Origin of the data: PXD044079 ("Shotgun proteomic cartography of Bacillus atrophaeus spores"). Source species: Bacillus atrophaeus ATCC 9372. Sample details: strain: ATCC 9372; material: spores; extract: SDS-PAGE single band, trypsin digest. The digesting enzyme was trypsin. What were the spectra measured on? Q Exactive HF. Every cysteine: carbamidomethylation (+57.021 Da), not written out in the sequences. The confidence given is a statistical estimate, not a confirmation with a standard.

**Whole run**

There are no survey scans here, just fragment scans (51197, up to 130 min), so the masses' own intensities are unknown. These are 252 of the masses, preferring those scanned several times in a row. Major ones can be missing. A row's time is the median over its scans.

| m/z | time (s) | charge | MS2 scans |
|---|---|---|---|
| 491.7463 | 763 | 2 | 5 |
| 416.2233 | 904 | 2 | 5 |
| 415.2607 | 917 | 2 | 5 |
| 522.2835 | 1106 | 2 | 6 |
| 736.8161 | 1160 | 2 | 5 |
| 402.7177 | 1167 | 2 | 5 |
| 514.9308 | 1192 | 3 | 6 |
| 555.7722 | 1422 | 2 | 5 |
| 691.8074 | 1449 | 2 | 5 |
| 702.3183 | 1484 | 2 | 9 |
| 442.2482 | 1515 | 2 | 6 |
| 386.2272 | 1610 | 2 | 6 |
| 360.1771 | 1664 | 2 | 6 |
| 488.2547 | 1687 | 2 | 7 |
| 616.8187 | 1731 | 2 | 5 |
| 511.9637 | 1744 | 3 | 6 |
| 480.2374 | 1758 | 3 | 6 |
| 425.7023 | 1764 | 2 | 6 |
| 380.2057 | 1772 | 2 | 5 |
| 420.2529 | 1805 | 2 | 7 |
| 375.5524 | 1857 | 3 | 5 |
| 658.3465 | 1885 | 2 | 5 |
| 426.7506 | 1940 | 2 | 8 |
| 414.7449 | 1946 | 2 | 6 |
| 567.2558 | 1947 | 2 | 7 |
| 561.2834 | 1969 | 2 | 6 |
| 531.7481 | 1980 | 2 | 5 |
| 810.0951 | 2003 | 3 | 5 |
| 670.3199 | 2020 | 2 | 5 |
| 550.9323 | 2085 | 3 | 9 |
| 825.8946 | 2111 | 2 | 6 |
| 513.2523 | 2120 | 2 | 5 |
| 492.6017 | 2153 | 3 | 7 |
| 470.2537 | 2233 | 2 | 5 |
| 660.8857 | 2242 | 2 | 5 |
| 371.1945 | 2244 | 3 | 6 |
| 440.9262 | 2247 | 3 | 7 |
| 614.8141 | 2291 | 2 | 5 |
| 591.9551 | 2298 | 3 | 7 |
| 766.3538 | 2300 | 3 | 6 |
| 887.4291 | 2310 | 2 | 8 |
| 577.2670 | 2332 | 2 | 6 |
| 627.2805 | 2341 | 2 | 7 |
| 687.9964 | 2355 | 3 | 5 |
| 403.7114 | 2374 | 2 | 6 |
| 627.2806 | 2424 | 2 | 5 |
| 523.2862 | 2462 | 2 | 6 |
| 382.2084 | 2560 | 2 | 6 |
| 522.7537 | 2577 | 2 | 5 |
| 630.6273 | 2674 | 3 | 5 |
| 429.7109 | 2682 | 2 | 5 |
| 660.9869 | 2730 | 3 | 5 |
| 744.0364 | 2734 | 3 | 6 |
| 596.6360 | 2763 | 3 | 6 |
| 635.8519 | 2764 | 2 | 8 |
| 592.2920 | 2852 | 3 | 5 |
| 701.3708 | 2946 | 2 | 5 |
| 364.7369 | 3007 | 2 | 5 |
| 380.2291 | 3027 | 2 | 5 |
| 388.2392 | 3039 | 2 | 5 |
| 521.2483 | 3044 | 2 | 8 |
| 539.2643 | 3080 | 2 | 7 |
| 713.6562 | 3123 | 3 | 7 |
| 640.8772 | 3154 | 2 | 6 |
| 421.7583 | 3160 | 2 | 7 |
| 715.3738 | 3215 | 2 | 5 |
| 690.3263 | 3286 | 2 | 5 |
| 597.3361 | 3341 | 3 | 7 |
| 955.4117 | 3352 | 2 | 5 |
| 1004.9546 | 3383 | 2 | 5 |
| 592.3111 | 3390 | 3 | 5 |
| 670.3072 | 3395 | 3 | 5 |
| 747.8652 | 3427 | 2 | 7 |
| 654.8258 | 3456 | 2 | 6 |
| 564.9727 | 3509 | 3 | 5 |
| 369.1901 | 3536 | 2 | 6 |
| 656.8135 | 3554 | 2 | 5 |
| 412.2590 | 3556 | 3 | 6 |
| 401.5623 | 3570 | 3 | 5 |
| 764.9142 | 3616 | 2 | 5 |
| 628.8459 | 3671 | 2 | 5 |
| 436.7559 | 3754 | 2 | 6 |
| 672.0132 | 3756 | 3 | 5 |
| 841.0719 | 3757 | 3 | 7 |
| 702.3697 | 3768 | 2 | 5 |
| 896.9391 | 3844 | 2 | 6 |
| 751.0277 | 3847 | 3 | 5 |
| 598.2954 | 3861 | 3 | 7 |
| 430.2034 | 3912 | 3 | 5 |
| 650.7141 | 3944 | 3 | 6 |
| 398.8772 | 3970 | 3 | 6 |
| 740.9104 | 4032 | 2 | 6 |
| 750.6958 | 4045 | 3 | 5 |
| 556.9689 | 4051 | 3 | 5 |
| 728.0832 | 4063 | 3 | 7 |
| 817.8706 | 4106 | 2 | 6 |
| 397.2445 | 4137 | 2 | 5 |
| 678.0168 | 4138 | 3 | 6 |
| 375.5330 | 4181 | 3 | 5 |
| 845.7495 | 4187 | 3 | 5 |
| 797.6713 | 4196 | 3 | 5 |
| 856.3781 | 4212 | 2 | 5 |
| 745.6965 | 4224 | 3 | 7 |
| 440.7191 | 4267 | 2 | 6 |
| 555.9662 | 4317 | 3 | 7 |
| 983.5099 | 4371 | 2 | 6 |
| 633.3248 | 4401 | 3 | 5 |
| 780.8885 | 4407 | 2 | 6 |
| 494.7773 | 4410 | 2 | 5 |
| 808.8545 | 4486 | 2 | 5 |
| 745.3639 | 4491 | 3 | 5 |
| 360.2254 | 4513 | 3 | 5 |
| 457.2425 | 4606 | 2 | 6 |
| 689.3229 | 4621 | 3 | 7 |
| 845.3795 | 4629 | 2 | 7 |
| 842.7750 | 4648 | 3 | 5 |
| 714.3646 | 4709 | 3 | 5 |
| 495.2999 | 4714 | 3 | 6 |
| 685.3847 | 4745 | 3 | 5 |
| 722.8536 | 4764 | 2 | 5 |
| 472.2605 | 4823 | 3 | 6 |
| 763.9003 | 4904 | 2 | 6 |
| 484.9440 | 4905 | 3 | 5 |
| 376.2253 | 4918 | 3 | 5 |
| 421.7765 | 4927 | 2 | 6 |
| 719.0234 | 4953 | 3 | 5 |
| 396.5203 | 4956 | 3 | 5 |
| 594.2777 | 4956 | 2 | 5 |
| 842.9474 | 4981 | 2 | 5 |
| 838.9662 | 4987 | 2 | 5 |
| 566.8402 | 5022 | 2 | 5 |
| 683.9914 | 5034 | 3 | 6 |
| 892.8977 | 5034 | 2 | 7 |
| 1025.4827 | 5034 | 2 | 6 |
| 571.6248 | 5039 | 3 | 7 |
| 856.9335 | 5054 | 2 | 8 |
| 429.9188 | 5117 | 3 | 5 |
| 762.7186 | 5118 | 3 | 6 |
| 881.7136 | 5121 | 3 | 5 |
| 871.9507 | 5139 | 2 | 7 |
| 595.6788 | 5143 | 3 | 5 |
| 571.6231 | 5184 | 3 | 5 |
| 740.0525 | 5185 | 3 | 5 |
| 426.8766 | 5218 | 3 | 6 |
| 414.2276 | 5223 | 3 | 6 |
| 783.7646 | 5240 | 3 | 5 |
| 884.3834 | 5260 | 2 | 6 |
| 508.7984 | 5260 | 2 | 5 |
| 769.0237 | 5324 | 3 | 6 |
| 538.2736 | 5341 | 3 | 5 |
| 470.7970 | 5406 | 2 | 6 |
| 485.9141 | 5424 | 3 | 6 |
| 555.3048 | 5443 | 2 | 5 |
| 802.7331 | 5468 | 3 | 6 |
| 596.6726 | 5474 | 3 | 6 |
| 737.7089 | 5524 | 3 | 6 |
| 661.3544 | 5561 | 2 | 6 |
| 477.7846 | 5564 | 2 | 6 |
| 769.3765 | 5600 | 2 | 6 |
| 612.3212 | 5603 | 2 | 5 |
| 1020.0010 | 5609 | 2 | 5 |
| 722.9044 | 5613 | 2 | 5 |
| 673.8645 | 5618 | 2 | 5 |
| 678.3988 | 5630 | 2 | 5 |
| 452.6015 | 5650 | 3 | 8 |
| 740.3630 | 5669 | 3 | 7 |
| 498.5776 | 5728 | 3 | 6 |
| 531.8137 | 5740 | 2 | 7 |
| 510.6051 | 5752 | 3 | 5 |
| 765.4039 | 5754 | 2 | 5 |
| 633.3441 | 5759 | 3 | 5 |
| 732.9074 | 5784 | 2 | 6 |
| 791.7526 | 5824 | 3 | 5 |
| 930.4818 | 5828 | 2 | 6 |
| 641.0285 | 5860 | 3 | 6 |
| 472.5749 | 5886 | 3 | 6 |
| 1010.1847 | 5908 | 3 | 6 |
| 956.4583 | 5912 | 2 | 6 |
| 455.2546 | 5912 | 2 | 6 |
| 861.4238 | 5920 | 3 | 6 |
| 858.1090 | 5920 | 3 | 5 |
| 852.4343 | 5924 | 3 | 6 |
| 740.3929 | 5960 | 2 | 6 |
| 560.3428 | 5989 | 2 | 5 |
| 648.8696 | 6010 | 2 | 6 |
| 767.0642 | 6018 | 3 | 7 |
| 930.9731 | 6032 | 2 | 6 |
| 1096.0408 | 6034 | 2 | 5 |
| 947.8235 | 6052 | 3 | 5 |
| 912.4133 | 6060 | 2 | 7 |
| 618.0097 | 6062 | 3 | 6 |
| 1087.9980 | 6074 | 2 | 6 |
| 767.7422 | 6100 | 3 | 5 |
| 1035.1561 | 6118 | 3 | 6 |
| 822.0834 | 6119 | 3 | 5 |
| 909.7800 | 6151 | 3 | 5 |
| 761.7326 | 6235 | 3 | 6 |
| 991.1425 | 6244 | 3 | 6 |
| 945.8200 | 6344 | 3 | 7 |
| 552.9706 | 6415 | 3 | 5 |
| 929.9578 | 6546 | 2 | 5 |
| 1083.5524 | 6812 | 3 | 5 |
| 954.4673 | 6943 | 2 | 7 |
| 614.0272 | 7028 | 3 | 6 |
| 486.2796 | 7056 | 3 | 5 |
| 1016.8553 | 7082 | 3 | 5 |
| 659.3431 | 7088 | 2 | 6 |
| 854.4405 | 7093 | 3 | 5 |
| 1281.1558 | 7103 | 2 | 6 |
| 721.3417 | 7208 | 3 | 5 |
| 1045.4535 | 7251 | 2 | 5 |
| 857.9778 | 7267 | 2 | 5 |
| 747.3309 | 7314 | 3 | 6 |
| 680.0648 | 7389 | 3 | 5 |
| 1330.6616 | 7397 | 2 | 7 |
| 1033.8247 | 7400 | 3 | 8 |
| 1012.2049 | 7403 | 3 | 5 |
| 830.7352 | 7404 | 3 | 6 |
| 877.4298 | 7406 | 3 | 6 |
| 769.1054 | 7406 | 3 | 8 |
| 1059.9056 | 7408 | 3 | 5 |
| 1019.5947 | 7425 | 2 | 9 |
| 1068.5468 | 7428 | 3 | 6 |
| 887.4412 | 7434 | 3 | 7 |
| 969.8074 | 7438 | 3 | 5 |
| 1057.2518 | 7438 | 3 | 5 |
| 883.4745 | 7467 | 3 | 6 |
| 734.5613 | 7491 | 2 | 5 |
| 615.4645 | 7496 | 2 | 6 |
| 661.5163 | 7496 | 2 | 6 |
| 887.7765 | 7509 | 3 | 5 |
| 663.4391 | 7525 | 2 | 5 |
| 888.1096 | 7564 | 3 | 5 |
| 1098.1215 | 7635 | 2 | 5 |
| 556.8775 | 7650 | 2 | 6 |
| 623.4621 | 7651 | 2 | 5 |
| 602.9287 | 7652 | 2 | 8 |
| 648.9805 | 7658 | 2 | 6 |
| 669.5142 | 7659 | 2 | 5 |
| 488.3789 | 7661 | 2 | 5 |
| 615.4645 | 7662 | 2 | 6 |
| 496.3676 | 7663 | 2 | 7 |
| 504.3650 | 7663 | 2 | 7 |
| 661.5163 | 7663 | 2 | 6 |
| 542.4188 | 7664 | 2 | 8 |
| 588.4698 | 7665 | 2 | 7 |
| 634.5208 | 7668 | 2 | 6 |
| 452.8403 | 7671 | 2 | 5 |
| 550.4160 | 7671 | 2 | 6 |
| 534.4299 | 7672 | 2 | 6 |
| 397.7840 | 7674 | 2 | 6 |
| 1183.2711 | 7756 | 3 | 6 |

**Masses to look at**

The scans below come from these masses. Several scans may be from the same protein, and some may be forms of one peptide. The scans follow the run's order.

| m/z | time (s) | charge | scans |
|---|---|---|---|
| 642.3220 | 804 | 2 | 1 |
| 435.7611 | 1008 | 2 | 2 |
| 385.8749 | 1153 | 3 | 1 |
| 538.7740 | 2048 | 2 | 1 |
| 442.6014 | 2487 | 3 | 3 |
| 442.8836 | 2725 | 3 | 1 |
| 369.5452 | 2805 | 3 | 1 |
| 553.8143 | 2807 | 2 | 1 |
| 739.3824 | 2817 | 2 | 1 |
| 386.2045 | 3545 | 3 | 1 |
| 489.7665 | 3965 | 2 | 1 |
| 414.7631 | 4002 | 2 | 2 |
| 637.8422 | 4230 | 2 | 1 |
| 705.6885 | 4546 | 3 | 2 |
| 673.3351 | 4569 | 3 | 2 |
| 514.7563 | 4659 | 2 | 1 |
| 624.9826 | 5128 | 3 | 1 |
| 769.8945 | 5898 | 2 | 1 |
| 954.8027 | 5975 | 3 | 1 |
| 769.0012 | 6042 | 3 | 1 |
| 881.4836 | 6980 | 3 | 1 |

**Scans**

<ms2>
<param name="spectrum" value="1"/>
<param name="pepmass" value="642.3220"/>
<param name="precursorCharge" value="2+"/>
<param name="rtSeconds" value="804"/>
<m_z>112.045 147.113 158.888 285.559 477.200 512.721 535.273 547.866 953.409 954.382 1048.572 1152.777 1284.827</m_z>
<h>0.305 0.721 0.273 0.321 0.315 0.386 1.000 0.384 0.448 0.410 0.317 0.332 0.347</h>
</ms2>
Proposed peptide: VDHRDNTDALK, 90%
Peak annotations: y1 (147.113), b9²⁺ (512.721), y9²⁺ (535.273), b8 (953.409)

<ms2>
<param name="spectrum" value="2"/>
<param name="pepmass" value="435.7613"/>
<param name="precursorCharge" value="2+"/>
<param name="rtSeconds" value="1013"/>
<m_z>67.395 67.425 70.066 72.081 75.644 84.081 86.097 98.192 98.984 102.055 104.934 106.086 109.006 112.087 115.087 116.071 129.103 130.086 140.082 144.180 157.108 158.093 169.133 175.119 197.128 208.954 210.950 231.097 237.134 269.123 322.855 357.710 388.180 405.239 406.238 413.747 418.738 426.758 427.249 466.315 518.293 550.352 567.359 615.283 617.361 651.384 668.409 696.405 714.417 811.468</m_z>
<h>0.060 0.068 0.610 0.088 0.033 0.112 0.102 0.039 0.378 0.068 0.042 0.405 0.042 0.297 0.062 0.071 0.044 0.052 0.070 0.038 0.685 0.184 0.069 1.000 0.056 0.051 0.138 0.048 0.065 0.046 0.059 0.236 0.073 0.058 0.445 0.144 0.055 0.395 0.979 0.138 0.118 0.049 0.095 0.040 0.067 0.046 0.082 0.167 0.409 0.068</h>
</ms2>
Proposed peptide: RPVITER, 99%
Peak annotations: immonium P (70.066), immonium V (72.081), immonium L/I (86.097), immonium E (102.055), immonium R-NH3 (112.087), y1-H2O (157.108), y1-NH3 (158.093), int. PV-CO (169.133), y1 (175.119), int. PV (197.128), int. TE (231.097), b2-NH3 (237.134), y6²⁺ (357.710), y3-NH3 (388.180), p-H2O²⁺ (426.758), p-NH3²⁺ (427.249), b4 (466.315), y4 (518.293), b5 (567.359), y5 (617.361), a6 (668.409), b6 (696.405), y6 (714.417)

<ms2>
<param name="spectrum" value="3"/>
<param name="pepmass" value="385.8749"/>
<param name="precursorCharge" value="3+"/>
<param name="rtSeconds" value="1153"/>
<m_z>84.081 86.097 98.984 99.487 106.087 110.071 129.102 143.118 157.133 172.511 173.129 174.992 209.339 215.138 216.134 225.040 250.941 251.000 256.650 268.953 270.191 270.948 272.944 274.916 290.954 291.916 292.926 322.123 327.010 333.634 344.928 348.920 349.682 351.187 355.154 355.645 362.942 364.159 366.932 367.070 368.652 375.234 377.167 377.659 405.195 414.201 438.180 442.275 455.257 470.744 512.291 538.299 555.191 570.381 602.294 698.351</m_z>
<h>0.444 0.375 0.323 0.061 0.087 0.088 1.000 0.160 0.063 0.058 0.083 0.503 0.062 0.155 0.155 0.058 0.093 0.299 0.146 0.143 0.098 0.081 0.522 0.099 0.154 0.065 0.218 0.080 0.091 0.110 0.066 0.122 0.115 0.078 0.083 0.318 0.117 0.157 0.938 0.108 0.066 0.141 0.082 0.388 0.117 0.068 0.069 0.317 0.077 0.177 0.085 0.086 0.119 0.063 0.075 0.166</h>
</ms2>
Proposed peptide: SKLEADHSRL, 99%
Peak annotations: immonium K-NH3 (84.081), immonium L/I (86.097), immonium H (110.071), b2 (216.134), y4²⁺ (256.650), y2-H2O (270.191), y6²⁺ (349.682), y3 (375.234), y7-H2O²⁺ (405.195), y7²⁺ (414.201), y8²⁺ (470.744), y4 (512.291), y6 (698.351)

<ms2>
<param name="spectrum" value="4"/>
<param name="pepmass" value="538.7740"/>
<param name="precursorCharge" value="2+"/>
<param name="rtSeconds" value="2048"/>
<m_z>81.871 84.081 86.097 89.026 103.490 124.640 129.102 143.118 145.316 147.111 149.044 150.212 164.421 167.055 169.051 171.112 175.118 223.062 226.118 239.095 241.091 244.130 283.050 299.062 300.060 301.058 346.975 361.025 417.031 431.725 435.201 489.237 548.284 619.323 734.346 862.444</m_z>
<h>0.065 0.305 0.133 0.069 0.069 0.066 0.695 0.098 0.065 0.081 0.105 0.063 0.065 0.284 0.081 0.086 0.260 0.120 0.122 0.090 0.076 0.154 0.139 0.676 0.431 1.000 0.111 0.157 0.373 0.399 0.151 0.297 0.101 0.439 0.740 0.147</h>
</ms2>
Proposed peptide: VDKDALMER, 99%
Peak annotations: immonium K-NH3 (84.081), immonium L/I (86.097), y1 (175.118), y7²⁺ (431.725), y3 (435.201), y8²⁺ (489.237), y4 (548.284), y5 (619.323), y6 (734.346), y7 (862.444)

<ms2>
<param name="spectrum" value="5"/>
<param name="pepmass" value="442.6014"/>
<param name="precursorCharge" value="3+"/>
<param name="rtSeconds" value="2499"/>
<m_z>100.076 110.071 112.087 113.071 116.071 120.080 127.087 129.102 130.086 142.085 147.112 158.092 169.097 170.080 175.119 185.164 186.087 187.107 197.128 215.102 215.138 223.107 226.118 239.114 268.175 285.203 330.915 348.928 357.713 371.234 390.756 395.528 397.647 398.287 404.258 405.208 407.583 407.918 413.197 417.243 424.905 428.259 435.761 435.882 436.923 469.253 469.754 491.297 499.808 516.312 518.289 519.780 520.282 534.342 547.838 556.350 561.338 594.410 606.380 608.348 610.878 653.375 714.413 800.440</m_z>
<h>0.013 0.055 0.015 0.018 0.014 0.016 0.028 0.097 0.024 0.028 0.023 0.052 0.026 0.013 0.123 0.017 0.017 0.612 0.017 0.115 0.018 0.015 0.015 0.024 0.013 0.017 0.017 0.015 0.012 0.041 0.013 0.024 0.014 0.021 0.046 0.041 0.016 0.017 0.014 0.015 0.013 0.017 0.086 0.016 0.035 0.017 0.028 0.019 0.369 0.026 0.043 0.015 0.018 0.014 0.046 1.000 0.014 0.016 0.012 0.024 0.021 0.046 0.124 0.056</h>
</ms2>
Relative to scan 2, this peptide measures about 455.27 Da heavier. The peaks in common include that scan's y1, y4, y6 and y6²⁺.
Proposed peptide: DVLKRPVITER, 99%
Peak annotations: immonium R-NH3 (112.087), y1-NH3 (158.092), y1 (175.119), a2 (187.107), int. PV (197.128), b2 (215.102), int. IT (215.138), int. KR (285.203), y6²⁺ (357.713), y9³⁺ (371.234), int. LKR (398.287), y10³⁺ (404.258), y3 (405.208), y7²⁺ (435.761), p-NH3³⁺ (436.923), y8-NH3²⁺ (491.297), y8²⁺ (499.808), y4 (518.289), y9-NH3²⁺ (547.838), y9²⁺ (556.350), y6 (714.413)

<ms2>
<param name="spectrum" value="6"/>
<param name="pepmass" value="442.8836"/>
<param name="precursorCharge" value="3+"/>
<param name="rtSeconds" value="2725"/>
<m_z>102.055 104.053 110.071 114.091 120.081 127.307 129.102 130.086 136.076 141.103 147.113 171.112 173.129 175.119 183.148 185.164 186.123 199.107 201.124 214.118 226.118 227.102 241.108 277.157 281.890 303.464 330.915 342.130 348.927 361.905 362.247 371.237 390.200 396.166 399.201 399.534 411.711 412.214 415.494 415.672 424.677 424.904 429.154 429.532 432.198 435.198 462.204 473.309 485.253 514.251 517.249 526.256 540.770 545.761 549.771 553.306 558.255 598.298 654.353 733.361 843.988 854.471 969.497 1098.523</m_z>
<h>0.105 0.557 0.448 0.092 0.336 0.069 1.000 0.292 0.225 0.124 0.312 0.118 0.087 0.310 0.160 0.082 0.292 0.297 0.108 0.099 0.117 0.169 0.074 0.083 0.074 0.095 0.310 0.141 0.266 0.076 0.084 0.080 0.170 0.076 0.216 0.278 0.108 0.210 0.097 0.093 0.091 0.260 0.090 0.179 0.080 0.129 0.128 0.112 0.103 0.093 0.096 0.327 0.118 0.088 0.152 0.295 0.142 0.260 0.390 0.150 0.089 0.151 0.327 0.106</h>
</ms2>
Proposed peptide: MPEDSLTSYKR, 99%
Peak annotations: immonium E (102.055), immonium M (104.053), immonium Y (136.076), y1 (175.119), y4²⁺ (277.157), int. PED (342.130), y10³⁺ (399.201), y10³⁺+i (399.534), y8²⁺ (485.253), y9-H2O²⁺ (540.770), y9²⁺ (549.771), y4 (553.306), y10²⁺ (598.298), y5 (654.353), y7 (854.471), y8 (969.497), y9 (1098.523)

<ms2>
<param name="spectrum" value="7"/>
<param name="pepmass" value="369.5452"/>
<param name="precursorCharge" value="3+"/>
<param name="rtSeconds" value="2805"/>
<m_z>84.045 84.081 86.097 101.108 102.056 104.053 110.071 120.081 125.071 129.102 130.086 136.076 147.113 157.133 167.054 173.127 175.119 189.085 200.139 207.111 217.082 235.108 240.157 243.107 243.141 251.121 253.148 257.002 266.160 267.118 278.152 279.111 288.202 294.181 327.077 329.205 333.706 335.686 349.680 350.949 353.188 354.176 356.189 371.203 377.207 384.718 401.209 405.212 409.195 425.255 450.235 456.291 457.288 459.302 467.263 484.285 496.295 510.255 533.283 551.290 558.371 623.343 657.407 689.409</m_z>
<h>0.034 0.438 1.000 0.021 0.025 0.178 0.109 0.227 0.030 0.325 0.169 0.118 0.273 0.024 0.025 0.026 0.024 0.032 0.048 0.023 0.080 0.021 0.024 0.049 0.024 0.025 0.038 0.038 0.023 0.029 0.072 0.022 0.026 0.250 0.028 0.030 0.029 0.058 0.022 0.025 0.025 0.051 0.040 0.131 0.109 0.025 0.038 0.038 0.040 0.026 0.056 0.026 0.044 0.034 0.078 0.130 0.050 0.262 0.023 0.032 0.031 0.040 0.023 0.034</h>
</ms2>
Proposed peptide: KNQLISEFK, 99%
Peak annotations: immonium E-H2O (84.045), immonium K-NH3 (84.081), immonium L/I (86.097), a1 (101.108), immonium E (102.056), immonium F (120.081), y1-H2O (129.102), y1-NH3 (130.086), y1 (147.113), int. SE-CO (189.085), int. SE (217.082), int. NQ (243.107), y2 (294.181), b3-H2O (353.188), b3-NH3 (354.176), int. NQL (356.189), b3 (371.203), y3-H2O (405.212), a4 (456.291), b4-NH3 (467.263), b4 (484.285), y4 (510.255), y5 (623.343)

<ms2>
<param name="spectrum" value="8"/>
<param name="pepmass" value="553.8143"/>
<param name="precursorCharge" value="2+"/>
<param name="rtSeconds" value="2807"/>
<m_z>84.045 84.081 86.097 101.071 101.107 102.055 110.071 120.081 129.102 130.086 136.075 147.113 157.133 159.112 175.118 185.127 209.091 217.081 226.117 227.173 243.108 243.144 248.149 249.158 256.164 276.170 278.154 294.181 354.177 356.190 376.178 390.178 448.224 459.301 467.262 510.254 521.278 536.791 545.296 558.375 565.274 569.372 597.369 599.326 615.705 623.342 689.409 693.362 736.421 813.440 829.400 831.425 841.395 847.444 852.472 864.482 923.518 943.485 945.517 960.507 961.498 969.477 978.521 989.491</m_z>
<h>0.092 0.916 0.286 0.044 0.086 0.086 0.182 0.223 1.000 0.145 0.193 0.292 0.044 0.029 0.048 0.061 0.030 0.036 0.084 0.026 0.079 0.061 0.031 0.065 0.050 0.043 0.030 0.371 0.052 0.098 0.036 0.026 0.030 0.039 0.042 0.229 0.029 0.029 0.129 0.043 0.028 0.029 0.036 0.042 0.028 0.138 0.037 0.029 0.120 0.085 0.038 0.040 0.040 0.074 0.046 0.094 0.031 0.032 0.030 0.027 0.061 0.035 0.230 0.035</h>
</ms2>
The same neutral mass as scan 7, in a different charge state and at about the same time. Recurring here: scan 7's y1, y2, y4 and y5.
Proposed peptide: KNQLISEFK, 99%
Peak annotations: immonium E-H2O (84.045), immonium K-NH3 (84.081), immonium L/I (86.097), immonium Q (101.071), a1 (101.107), immonium E (102.055), immonium F (120.081), y1-H2O (129.102), y1-NH3 (130.086), y1 (147.113), int. SE (217.081), b2-NH3 (226.117), int. LI (227.173), int. NQ (243.108), b2 (243.144), y2-H2O (276.170), y2 (294.181), b3-NH3 (354.177), int. NQL (356.190), b4-NH3 (467.262), y4 (510.254), p-NH3²⁺ (545.296), a5 (569.372), b5 (597.369), y5 (623.342), y6 (736.421), b7 (813.440), y7-NH3 (847.444), y7 (864.482), b8-NH3 (943.485), b8 (960.507), y8-NH3 (961.498), y8 (978.521)

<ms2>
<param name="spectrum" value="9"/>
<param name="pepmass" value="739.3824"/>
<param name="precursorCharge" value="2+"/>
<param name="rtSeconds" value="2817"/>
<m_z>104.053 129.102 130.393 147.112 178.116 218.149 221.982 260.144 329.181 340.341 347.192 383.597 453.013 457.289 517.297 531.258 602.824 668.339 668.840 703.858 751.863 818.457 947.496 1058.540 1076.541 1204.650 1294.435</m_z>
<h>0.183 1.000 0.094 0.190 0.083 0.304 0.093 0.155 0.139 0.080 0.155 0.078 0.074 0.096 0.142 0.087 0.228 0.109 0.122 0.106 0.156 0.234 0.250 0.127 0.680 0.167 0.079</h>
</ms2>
Proposed peptide: AAMKEETSLGLEAK, 99%
Peak annotations: immonium M (104.053), y1-H2O (129.102), y1 (147.112), y2 (218.149), int. MK (260.144), y3-H2O (329.181), y3 (347.192), y5 (517.297), b5 (531.258), y11²⁺ (602.824), y12²⁺ (668.339), y12²⁺+i (668.840), y13²⁺ (703.858), y8 (818.457), y9 (947.496), y10-H2O (1058.540), y10 (1076.541), y11 (1204.650)

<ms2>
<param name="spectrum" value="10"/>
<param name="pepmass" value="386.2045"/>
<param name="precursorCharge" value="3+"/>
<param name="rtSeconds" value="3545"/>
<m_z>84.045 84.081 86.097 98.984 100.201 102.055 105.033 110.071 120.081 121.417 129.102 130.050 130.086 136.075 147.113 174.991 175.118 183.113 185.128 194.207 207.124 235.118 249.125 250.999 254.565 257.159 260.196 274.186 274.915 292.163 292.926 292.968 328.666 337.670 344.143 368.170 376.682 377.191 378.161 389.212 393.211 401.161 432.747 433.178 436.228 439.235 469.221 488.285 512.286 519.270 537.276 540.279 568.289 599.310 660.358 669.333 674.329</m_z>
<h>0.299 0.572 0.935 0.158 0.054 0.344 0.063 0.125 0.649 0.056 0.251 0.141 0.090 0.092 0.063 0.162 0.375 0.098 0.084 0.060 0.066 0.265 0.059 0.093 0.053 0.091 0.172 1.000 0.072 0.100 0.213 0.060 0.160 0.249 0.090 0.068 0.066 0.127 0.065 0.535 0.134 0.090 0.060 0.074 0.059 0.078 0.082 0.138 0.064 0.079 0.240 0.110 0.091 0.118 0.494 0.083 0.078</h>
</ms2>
Proposed peptide: KYTFEVDVR, 99%
Peak annotations: immonium E-H2O (84.045), immonium K-NH3 (84.081), immonium E (102.055), immonium F (120.081), immonium Y (136.075), y1 (175.118), y2-NH3 (257.159), y2 (274.186), b2 (292.163), int. EVD (344.143), int. TFE (378.161), y3 (389.212), b3 (393.211), y4 (488.285), a4 (512.286), b4 (540.279), y5-H2O (599.310)

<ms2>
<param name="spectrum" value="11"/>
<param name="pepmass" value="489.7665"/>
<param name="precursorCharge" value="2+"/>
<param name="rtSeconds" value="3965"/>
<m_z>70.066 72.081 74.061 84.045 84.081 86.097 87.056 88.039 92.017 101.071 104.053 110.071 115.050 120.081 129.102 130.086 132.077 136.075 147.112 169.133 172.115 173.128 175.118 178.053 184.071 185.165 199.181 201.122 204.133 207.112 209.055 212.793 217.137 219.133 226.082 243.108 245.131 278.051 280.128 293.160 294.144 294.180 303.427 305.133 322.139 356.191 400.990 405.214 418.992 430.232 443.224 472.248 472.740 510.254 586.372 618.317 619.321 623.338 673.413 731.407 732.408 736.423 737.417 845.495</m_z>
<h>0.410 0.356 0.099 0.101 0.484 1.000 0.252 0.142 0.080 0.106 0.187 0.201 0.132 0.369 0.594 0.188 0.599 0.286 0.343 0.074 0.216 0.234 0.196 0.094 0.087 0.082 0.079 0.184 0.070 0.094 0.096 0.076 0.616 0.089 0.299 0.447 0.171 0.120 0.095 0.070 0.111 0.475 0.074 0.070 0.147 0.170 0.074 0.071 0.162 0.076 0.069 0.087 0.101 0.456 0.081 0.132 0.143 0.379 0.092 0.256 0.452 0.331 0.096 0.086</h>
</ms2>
Against scan 7, the neutral mass is about 128.10 Da lighter. Recurring here: scan 7's y1, y2, y4 and y5. Shifted by that mass: scan 7's b3 to 243.108 (b2 here), b4 to 356.191 (b3 here).
Proposed peptide: NQLISEFK, 99%
Peak annotations: immonium E-H2O (84.045), immonium K-NH3 (84.081), immonium L/I (86.097), a1 (87.056), immonium Q (101.071), immonium F (120.081), y1-H2O (129.102), y1-NH3 (130.086), y1 (147.112), b2-NH3 (226.082), b2 (243.108), y2 (294.180), b3 (356.191), y3-H2O (405.214), y4 (510.254), y5 (623.338), y6 (736.423)

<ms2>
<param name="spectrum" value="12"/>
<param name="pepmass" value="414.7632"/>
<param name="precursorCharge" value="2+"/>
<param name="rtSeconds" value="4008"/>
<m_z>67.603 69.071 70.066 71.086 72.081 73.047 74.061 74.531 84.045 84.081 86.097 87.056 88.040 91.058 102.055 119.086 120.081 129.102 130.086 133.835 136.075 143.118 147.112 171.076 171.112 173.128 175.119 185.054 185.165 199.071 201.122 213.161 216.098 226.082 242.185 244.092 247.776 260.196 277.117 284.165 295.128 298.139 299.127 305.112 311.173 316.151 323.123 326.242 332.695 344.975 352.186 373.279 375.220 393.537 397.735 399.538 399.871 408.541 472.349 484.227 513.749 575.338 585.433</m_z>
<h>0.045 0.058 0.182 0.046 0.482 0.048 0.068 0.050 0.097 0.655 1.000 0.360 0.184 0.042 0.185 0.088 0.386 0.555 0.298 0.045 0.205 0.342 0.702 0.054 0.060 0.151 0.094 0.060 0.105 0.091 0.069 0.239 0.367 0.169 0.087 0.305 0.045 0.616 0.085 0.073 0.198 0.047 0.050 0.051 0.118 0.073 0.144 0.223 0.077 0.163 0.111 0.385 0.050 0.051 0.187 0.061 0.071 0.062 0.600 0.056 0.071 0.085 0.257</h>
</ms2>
Proposed peptide: NEIVLLK, 99%
Peak annotations: immonium V (72.081), immonium E-H2O (84.045), immonium K-NH3 (84.081), immonium L/I (86.097), a1 (87.056), immonium E (102.055), y1-H2O (129.102), y1-NH3 (130.086), y1 (147.112), int. IV-CO (185.165), int. IV (213.161), a2 (216.098), b2-H2O (226.082), y2-H2O (242.185), b2 (244.092), y2 (260.196), int. IVL (326.242), y3 (373.279), y4 (472.349), y5 (585.433)

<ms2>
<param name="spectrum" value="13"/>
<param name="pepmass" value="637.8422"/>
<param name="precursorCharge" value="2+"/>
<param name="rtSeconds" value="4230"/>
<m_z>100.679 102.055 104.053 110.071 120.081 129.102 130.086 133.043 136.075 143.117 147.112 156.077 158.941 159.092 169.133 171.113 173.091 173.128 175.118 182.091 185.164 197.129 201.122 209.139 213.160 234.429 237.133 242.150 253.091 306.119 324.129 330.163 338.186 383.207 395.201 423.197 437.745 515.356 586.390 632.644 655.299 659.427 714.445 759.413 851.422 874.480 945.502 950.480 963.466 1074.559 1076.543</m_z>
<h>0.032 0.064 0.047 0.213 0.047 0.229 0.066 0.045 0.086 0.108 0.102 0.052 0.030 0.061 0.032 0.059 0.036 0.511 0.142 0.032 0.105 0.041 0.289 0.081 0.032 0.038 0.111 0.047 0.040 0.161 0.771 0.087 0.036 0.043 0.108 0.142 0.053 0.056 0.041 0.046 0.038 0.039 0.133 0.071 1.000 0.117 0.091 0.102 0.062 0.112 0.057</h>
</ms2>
Proposed peptide: SIEACGAAGLVVK, 99%
Peak annotations: immonium E (102.055), y1-H2O (129.102), y1-NH3 (130.086), immonium C(cam) (133.043), y1 (147.112), a2 (173.128), b2 (201.122), int. AGL (242.150), b3 (330.163), y9²⁺ (437.745), y5 (515.356), y6 (586.390), y8 (714.445), y9 (874.480), y10 (945.502), y11 (1074.559)
Further peaks fit a co-eluting peptide: ADHVPVWYMR, 2+, precursor 637.31. Ions: y1 (175.118), b3 (324.129), b4 (423.197), y4 (655.299), y6 (851.422)

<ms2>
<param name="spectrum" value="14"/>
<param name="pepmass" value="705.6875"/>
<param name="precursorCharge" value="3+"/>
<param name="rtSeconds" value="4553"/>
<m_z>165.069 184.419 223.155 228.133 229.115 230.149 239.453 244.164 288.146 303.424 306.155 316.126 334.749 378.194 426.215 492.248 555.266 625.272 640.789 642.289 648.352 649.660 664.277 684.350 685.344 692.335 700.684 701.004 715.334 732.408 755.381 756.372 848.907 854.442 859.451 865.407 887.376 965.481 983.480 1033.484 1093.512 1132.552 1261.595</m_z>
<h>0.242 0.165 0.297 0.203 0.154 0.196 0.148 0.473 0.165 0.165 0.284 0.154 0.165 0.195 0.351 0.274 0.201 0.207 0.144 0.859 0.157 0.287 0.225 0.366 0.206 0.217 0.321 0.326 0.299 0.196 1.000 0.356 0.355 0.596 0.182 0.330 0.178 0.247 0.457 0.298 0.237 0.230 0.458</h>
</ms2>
Proposed peptide: APHILEAGEDVEVLSEHGGR, 99%
Peak annotations: int. VE (229.115), b3-H2O (288.146), b3 (306.155), y7²⁺ (378.194), y4 (426.215), y9²⁺ (492.248), y5 (555.266), y6-NH3 (625.272), y6 (642.289), y13²⁺ (692.335), b7 (732.408), y7 (755.381), y16²⁺ (848.907), y8 (854.442), y9-H2O (965.481), y9 (983.480), b10 (1033.484), b11 (1132.552), b12 (1261.595)

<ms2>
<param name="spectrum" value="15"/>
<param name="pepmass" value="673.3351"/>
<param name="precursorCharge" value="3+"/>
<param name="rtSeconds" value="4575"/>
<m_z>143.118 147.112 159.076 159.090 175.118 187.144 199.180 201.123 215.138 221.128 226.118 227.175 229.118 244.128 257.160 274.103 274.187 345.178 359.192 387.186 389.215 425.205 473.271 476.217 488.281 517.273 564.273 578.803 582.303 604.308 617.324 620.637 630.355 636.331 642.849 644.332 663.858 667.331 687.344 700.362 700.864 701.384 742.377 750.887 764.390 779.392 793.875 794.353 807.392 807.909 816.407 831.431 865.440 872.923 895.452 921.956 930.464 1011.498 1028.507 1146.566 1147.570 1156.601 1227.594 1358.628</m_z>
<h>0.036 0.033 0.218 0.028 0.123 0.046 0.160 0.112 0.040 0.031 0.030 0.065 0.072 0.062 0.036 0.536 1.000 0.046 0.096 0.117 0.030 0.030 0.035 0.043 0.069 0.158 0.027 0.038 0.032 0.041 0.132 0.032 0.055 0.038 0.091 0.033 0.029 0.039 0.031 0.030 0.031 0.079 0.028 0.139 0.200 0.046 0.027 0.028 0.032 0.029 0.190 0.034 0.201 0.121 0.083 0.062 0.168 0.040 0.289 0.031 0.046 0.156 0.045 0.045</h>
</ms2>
Compared with scan 10, this peptide measures about 861.39 Da heavier. Shared peaks include that scan's y1, y2, y3 and y4.
Proposed peptide: SADLMTDKKYTFEVDVR, 99%
Peak annotations: b2 (159.076), y1 (175.118), int. DL-CO (201.123), int. DL (229.118), int. DK (244.128), y2-NH3 (257.160), b3 (274.103), y2 (274.187), int. TDK (345.178), a4 (359.192), b4 (387.186), y3 (389.215), int. TDKK (473.271), int. MTDK (476.217), y4 (488.281), y9²⁺ (578.803), y14³⁺ (582.303), y5 (617.324), y10²⁺ (642.849), p-H2O³⁺ (667.331), y11²⁺ (700.362), y11²⁺+i (700.864), y12-NH3²⁺ (742.377), y12²⁺ (750.887), y6 (764.390), y13²⁺ (816.407), y7 (865.440), y15-NH3²⁺ (921.956), y15²⁺ (930.464), y8 (1028.507), y9 (1156.601)

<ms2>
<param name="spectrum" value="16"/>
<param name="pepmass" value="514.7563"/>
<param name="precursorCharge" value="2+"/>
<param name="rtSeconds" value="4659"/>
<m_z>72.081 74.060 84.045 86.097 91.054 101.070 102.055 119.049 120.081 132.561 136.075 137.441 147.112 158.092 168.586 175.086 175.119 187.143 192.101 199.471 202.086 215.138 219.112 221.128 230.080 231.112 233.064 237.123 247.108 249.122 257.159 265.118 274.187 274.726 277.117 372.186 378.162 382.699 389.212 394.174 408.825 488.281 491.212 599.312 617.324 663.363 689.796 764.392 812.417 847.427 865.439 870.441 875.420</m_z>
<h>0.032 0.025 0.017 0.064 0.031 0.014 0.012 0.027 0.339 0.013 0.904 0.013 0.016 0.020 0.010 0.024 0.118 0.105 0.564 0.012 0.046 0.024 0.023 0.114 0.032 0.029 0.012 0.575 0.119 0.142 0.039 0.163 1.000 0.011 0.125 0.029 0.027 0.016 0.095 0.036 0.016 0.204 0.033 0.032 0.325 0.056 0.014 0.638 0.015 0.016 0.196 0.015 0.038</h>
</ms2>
Relative to scan 10, the neutral mass is about 128.09 Da lighter. The peaks in common include that scan's y1, y2, y3 and y4. Shifted by that mass: that scan's b3 to 265.118 (b2 here).
Proposed peptide: YTFEVDVR, 99%
Peak annotations: immonium V (72.081), immonium T (74.060), immonium E-H2O (84.045), immonium E (102.055), immonium F (120.081), immonium Y (136.075), y1-NH3 (158.092), y1 (175.119), int. TF-CO (221.128), int. TF-H2O (231.112), a2 (237.123), b2-H2O (247.108), int. TF (249.122), y2-NH3 (257.159), b2 (265.118), y2 (274.187), int. FE (277.117), y3-NH3 (372.186), int. TFE (378.162), y6²⁺ (382.699), y3 (389.212), b3-H2O (394.174), y4 (488.281), int. FEVD (491.212), y5-H2O (599.312), y5 (617.324), y6 (764.392), y7-H2O (847.427), y7 (865.439)

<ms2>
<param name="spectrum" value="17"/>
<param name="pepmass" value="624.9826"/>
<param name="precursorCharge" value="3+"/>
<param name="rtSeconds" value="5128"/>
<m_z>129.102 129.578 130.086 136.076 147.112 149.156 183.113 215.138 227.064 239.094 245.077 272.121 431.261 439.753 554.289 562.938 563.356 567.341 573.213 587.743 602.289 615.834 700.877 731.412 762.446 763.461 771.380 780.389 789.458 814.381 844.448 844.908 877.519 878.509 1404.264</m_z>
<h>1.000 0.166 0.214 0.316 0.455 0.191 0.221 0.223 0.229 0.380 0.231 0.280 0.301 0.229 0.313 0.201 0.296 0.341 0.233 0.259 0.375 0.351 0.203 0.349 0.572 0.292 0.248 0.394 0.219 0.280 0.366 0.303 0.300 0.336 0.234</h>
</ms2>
Proposed peptide: ANKTEVKDAVESIFGVK, carrying a calcium ion in place of two protons (+37.947 Da) at an undetermined site, 40%; else other, 60%
Peak annotations: y1-H2O (129.102), y1-NH3 (130.086), y1 (147.112), y8²⁺ (439.753), y5 (563.356), y14-H2O²⁺ (771.380), y14²⁺ (780.389), b15²⁺ (814.381), y15²⁺ (844.448), y8 (878.509)

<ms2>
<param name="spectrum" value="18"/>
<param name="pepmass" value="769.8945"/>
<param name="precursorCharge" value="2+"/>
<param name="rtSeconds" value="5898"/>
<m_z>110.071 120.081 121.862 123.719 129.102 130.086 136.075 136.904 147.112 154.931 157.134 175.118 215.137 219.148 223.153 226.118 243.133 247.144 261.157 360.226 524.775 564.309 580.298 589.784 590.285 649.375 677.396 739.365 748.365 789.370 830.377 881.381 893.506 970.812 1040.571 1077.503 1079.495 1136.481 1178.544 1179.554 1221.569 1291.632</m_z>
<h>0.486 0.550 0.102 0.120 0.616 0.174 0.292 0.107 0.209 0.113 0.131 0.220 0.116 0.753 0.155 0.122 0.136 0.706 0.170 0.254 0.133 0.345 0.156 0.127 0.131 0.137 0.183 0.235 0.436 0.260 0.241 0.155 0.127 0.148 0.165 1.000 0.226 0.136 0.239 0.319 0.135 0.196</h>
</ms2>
Proposed peptide: none found

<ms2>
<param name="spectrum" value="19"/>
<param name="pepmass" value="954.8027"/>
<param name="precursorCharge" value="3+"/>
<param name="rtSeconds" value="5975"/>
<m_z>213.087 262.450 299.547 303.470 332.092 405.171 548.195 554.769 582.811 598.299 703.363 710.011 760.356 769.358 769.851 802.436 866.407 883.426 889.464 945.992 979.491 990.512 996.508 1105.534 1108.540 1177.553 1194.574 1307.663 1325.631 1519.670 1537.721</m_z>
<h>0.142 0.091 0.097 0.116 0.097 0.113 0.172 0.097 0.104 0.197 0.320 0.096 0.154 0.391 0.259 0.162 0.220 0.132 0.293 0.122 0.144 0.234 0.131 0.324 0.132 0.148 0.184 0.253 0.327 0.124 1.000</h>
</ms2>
Proposed peptide: QVQLHNYIESLPDGYDTSVQETGIR, 90%
Peak annotations: int. PDGYD (548.195), b9-NH3²⁺ (554.769), b10-NH3²⁺ (598.299), y6 (703.363), y14-H2O²⁺ (760.356), y14²⁺ (769.358), y7 (802.436), b7-NH3 (866.407), b7 (883.426), y8 (889.464), b8-NH3 (979.491), y9 (990.512), b8 (996.508), y10 (1105.534), b9-NH3 (1108.540), b10-H2O (1194.574), b11-H2O (1307.663), y12 (1325.631), y14-H2O (1519.670), y14 (1537.721)

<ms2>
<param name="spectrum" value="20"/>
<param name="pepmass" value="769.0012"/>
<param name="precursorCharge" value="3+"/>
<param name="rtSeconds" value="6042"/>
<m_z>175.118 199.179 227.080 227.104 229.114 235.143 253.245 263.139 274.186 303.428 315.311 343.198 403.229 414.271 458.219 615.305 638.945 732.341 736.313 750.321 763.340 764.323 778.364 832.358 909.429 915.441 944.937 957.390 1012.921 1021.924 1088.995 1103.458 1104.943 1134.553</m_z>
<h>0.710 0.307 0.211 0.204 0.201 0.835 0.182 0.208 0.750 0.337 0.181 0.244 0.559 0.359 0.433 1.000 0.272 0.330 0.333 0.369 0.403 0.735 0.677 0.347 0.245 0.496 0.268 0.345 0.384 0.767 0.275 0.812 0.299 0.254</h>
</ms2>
Proposed peptide: none found

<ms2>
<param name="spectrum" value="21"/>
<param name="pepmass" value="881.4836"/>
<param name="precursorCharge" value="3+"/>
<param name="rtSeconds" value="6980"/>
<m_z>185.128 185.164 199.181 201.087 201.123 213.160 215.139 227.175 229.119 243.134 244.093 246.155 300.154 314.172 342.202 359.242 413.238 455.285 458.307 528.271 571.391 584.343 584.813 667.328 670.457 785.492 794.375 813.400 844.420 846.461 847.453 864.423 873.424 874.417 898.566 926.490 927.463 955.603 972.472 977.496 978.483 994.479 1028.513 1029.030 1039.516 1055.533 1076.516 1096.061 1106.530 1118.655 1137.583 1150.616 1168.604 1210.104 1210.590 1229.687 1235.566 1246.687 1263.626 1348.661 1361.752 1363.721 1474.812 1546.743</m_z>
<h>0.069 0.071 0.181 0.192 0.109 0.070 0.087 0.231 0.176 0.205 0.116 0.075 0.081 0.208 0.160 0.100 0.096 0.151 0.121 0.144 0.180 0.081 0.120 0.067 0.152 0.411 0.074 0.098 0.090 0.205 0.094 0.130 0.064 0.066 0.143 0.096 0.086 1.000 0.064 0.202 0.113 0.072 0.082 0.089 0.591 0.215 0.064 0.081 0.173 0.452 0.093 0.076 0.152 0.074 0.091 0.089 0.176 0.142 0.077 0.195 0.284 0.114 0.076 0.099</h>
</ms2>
Proposed peptide: AEVEKQQLELLDQYGIDVIVLAR, 99%
Peak annotations: int. LA (185.128), int. VI-CO (185.164), int. LL-CO (199.181), b2 (201.087), int. EV-CO (201.123), int. VI (213.160), int. LE-CO (215.139), int. LL (227.175), int. EV (229.119), int. LE (243.134), int. DQ (244.093), y2 (246.155), b3 (300.154), int. LLD (342.202), y3 (359.242), y4 (458.307), b9²⁺ (528.271), y5 (571.391), b10²⁺ (584.813), b6-H2O (667.328), y6 (670.457), y7 (785.492), b7 (813.400), b14²⁺ (844.420), b15-NH3²⁺ (864.423), y8 (898.566), b8 (926.490), y9 (955.603), b17-NH3²⁺ (978.483), b9 (1055.533), y10 (1118.655), b10-H2O (1150.616), b10 (1168.604), y11-NH3 (1229.687), y12 (1361.752), y13 (1474.812)

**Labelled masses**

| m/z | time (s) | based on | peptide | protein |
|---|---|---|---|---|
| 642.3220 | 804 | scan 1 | VDHRDNTDALK | purU |
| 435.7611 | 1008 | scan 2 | RPVITER | rplW |
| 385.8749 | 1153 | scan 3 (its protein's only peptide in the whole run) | SKLEADHSRL | Integral inner membrane protein (A0ABN3ZGU2) (rests on one peptide) |
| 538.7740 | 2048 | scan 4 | VDKDALMER | adk |
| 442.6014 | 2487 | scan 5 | DVLKRPVITER | rplW |
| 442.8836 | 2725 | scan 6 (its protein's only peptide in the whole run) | MPEDSLTSYKR | RNA methylase (A0ABN3ZEY7) (rests on one peptide) |
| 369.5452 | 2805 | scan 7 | KNQLISEFK | rpsO |
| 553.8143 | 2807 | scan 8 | KNQLISEFK | rpsO |
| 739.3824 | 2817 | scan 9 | AAMKEETSLGLEAK | adk |
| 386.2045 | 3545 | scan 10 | KYTFEVDVR | rplW |
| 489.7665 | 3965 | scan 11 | NQLISEFK | rpsO |
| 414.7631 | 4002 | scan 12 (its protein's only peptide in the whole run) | NEIVLLK | YpjC (A0ABM5LXT5) (rests on one peptide) |
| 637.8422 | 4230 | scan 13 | SIEACGAAGLVVK | pdxT |
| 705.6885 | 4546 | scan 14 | APHILEAGEDVEVLSEHGGR | pdxT |
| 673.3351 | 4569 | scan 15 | SADLMTDKKYTFEVDVR | rplW |
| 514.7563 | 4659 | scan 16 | YTFEVDVR | rplW |
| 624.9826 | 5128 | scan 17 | ANKTEVKDAVESIFGVK plus a calcium ion in place of two protons (+37.947 Da), site not determined (only a guess) | rplW, if the peptide is right |
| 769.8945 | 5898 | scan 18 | not assigned | - |
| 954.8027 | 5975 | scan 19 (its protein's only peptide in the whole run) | QVQLHNYIESLPDGYDTSVQETGIR | ABC membrane transporter (ATP-binding protein) required for cytochrome bd function (A0ABM5M2Q4) (rests on one peptide) |
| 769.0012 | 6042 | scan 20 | not assigned | - |
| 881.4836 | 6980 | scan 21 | AEVEKQQLELLDQYGIDVIVLAR | purU |

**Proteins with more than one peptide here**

- Scans 1 and 21: 2 peptides of Formyltetrahydrofolate deformylase (purU, A0ABN3ZA75). These scans cover residues 165-187 and 256-266 of its 300 residues.
- Scans 2, 5, 10, 15 and 16: 5 peptides of Large ribosomal subunit protein uL23 (rplW, A0ABM5M3R8). These scans cover residues 6-33 of its 95 residues. Scan 17 may belong here too.
- Scans 4 and 9: 2 peptides of Adenylate kinase (adk, A0ABN3ZL80). These scans cover residues 37-50 and 115-123 of its 217 residues.
- Scans 7, 8 and 11: 2 peptides of Small ribosomal subunit protein uS15 (rpsO, A0ABM5LWG2). These scans cover residues 8-16 of its 89 residues.
- Scans 13 and 14: 2 peptides of Pyridoxal 5'-phosphate synthase subunit PdxT (pdxT, A0ABN3ZGK7). These scans cover residues 19-31 and 136-155 of its 196 residues.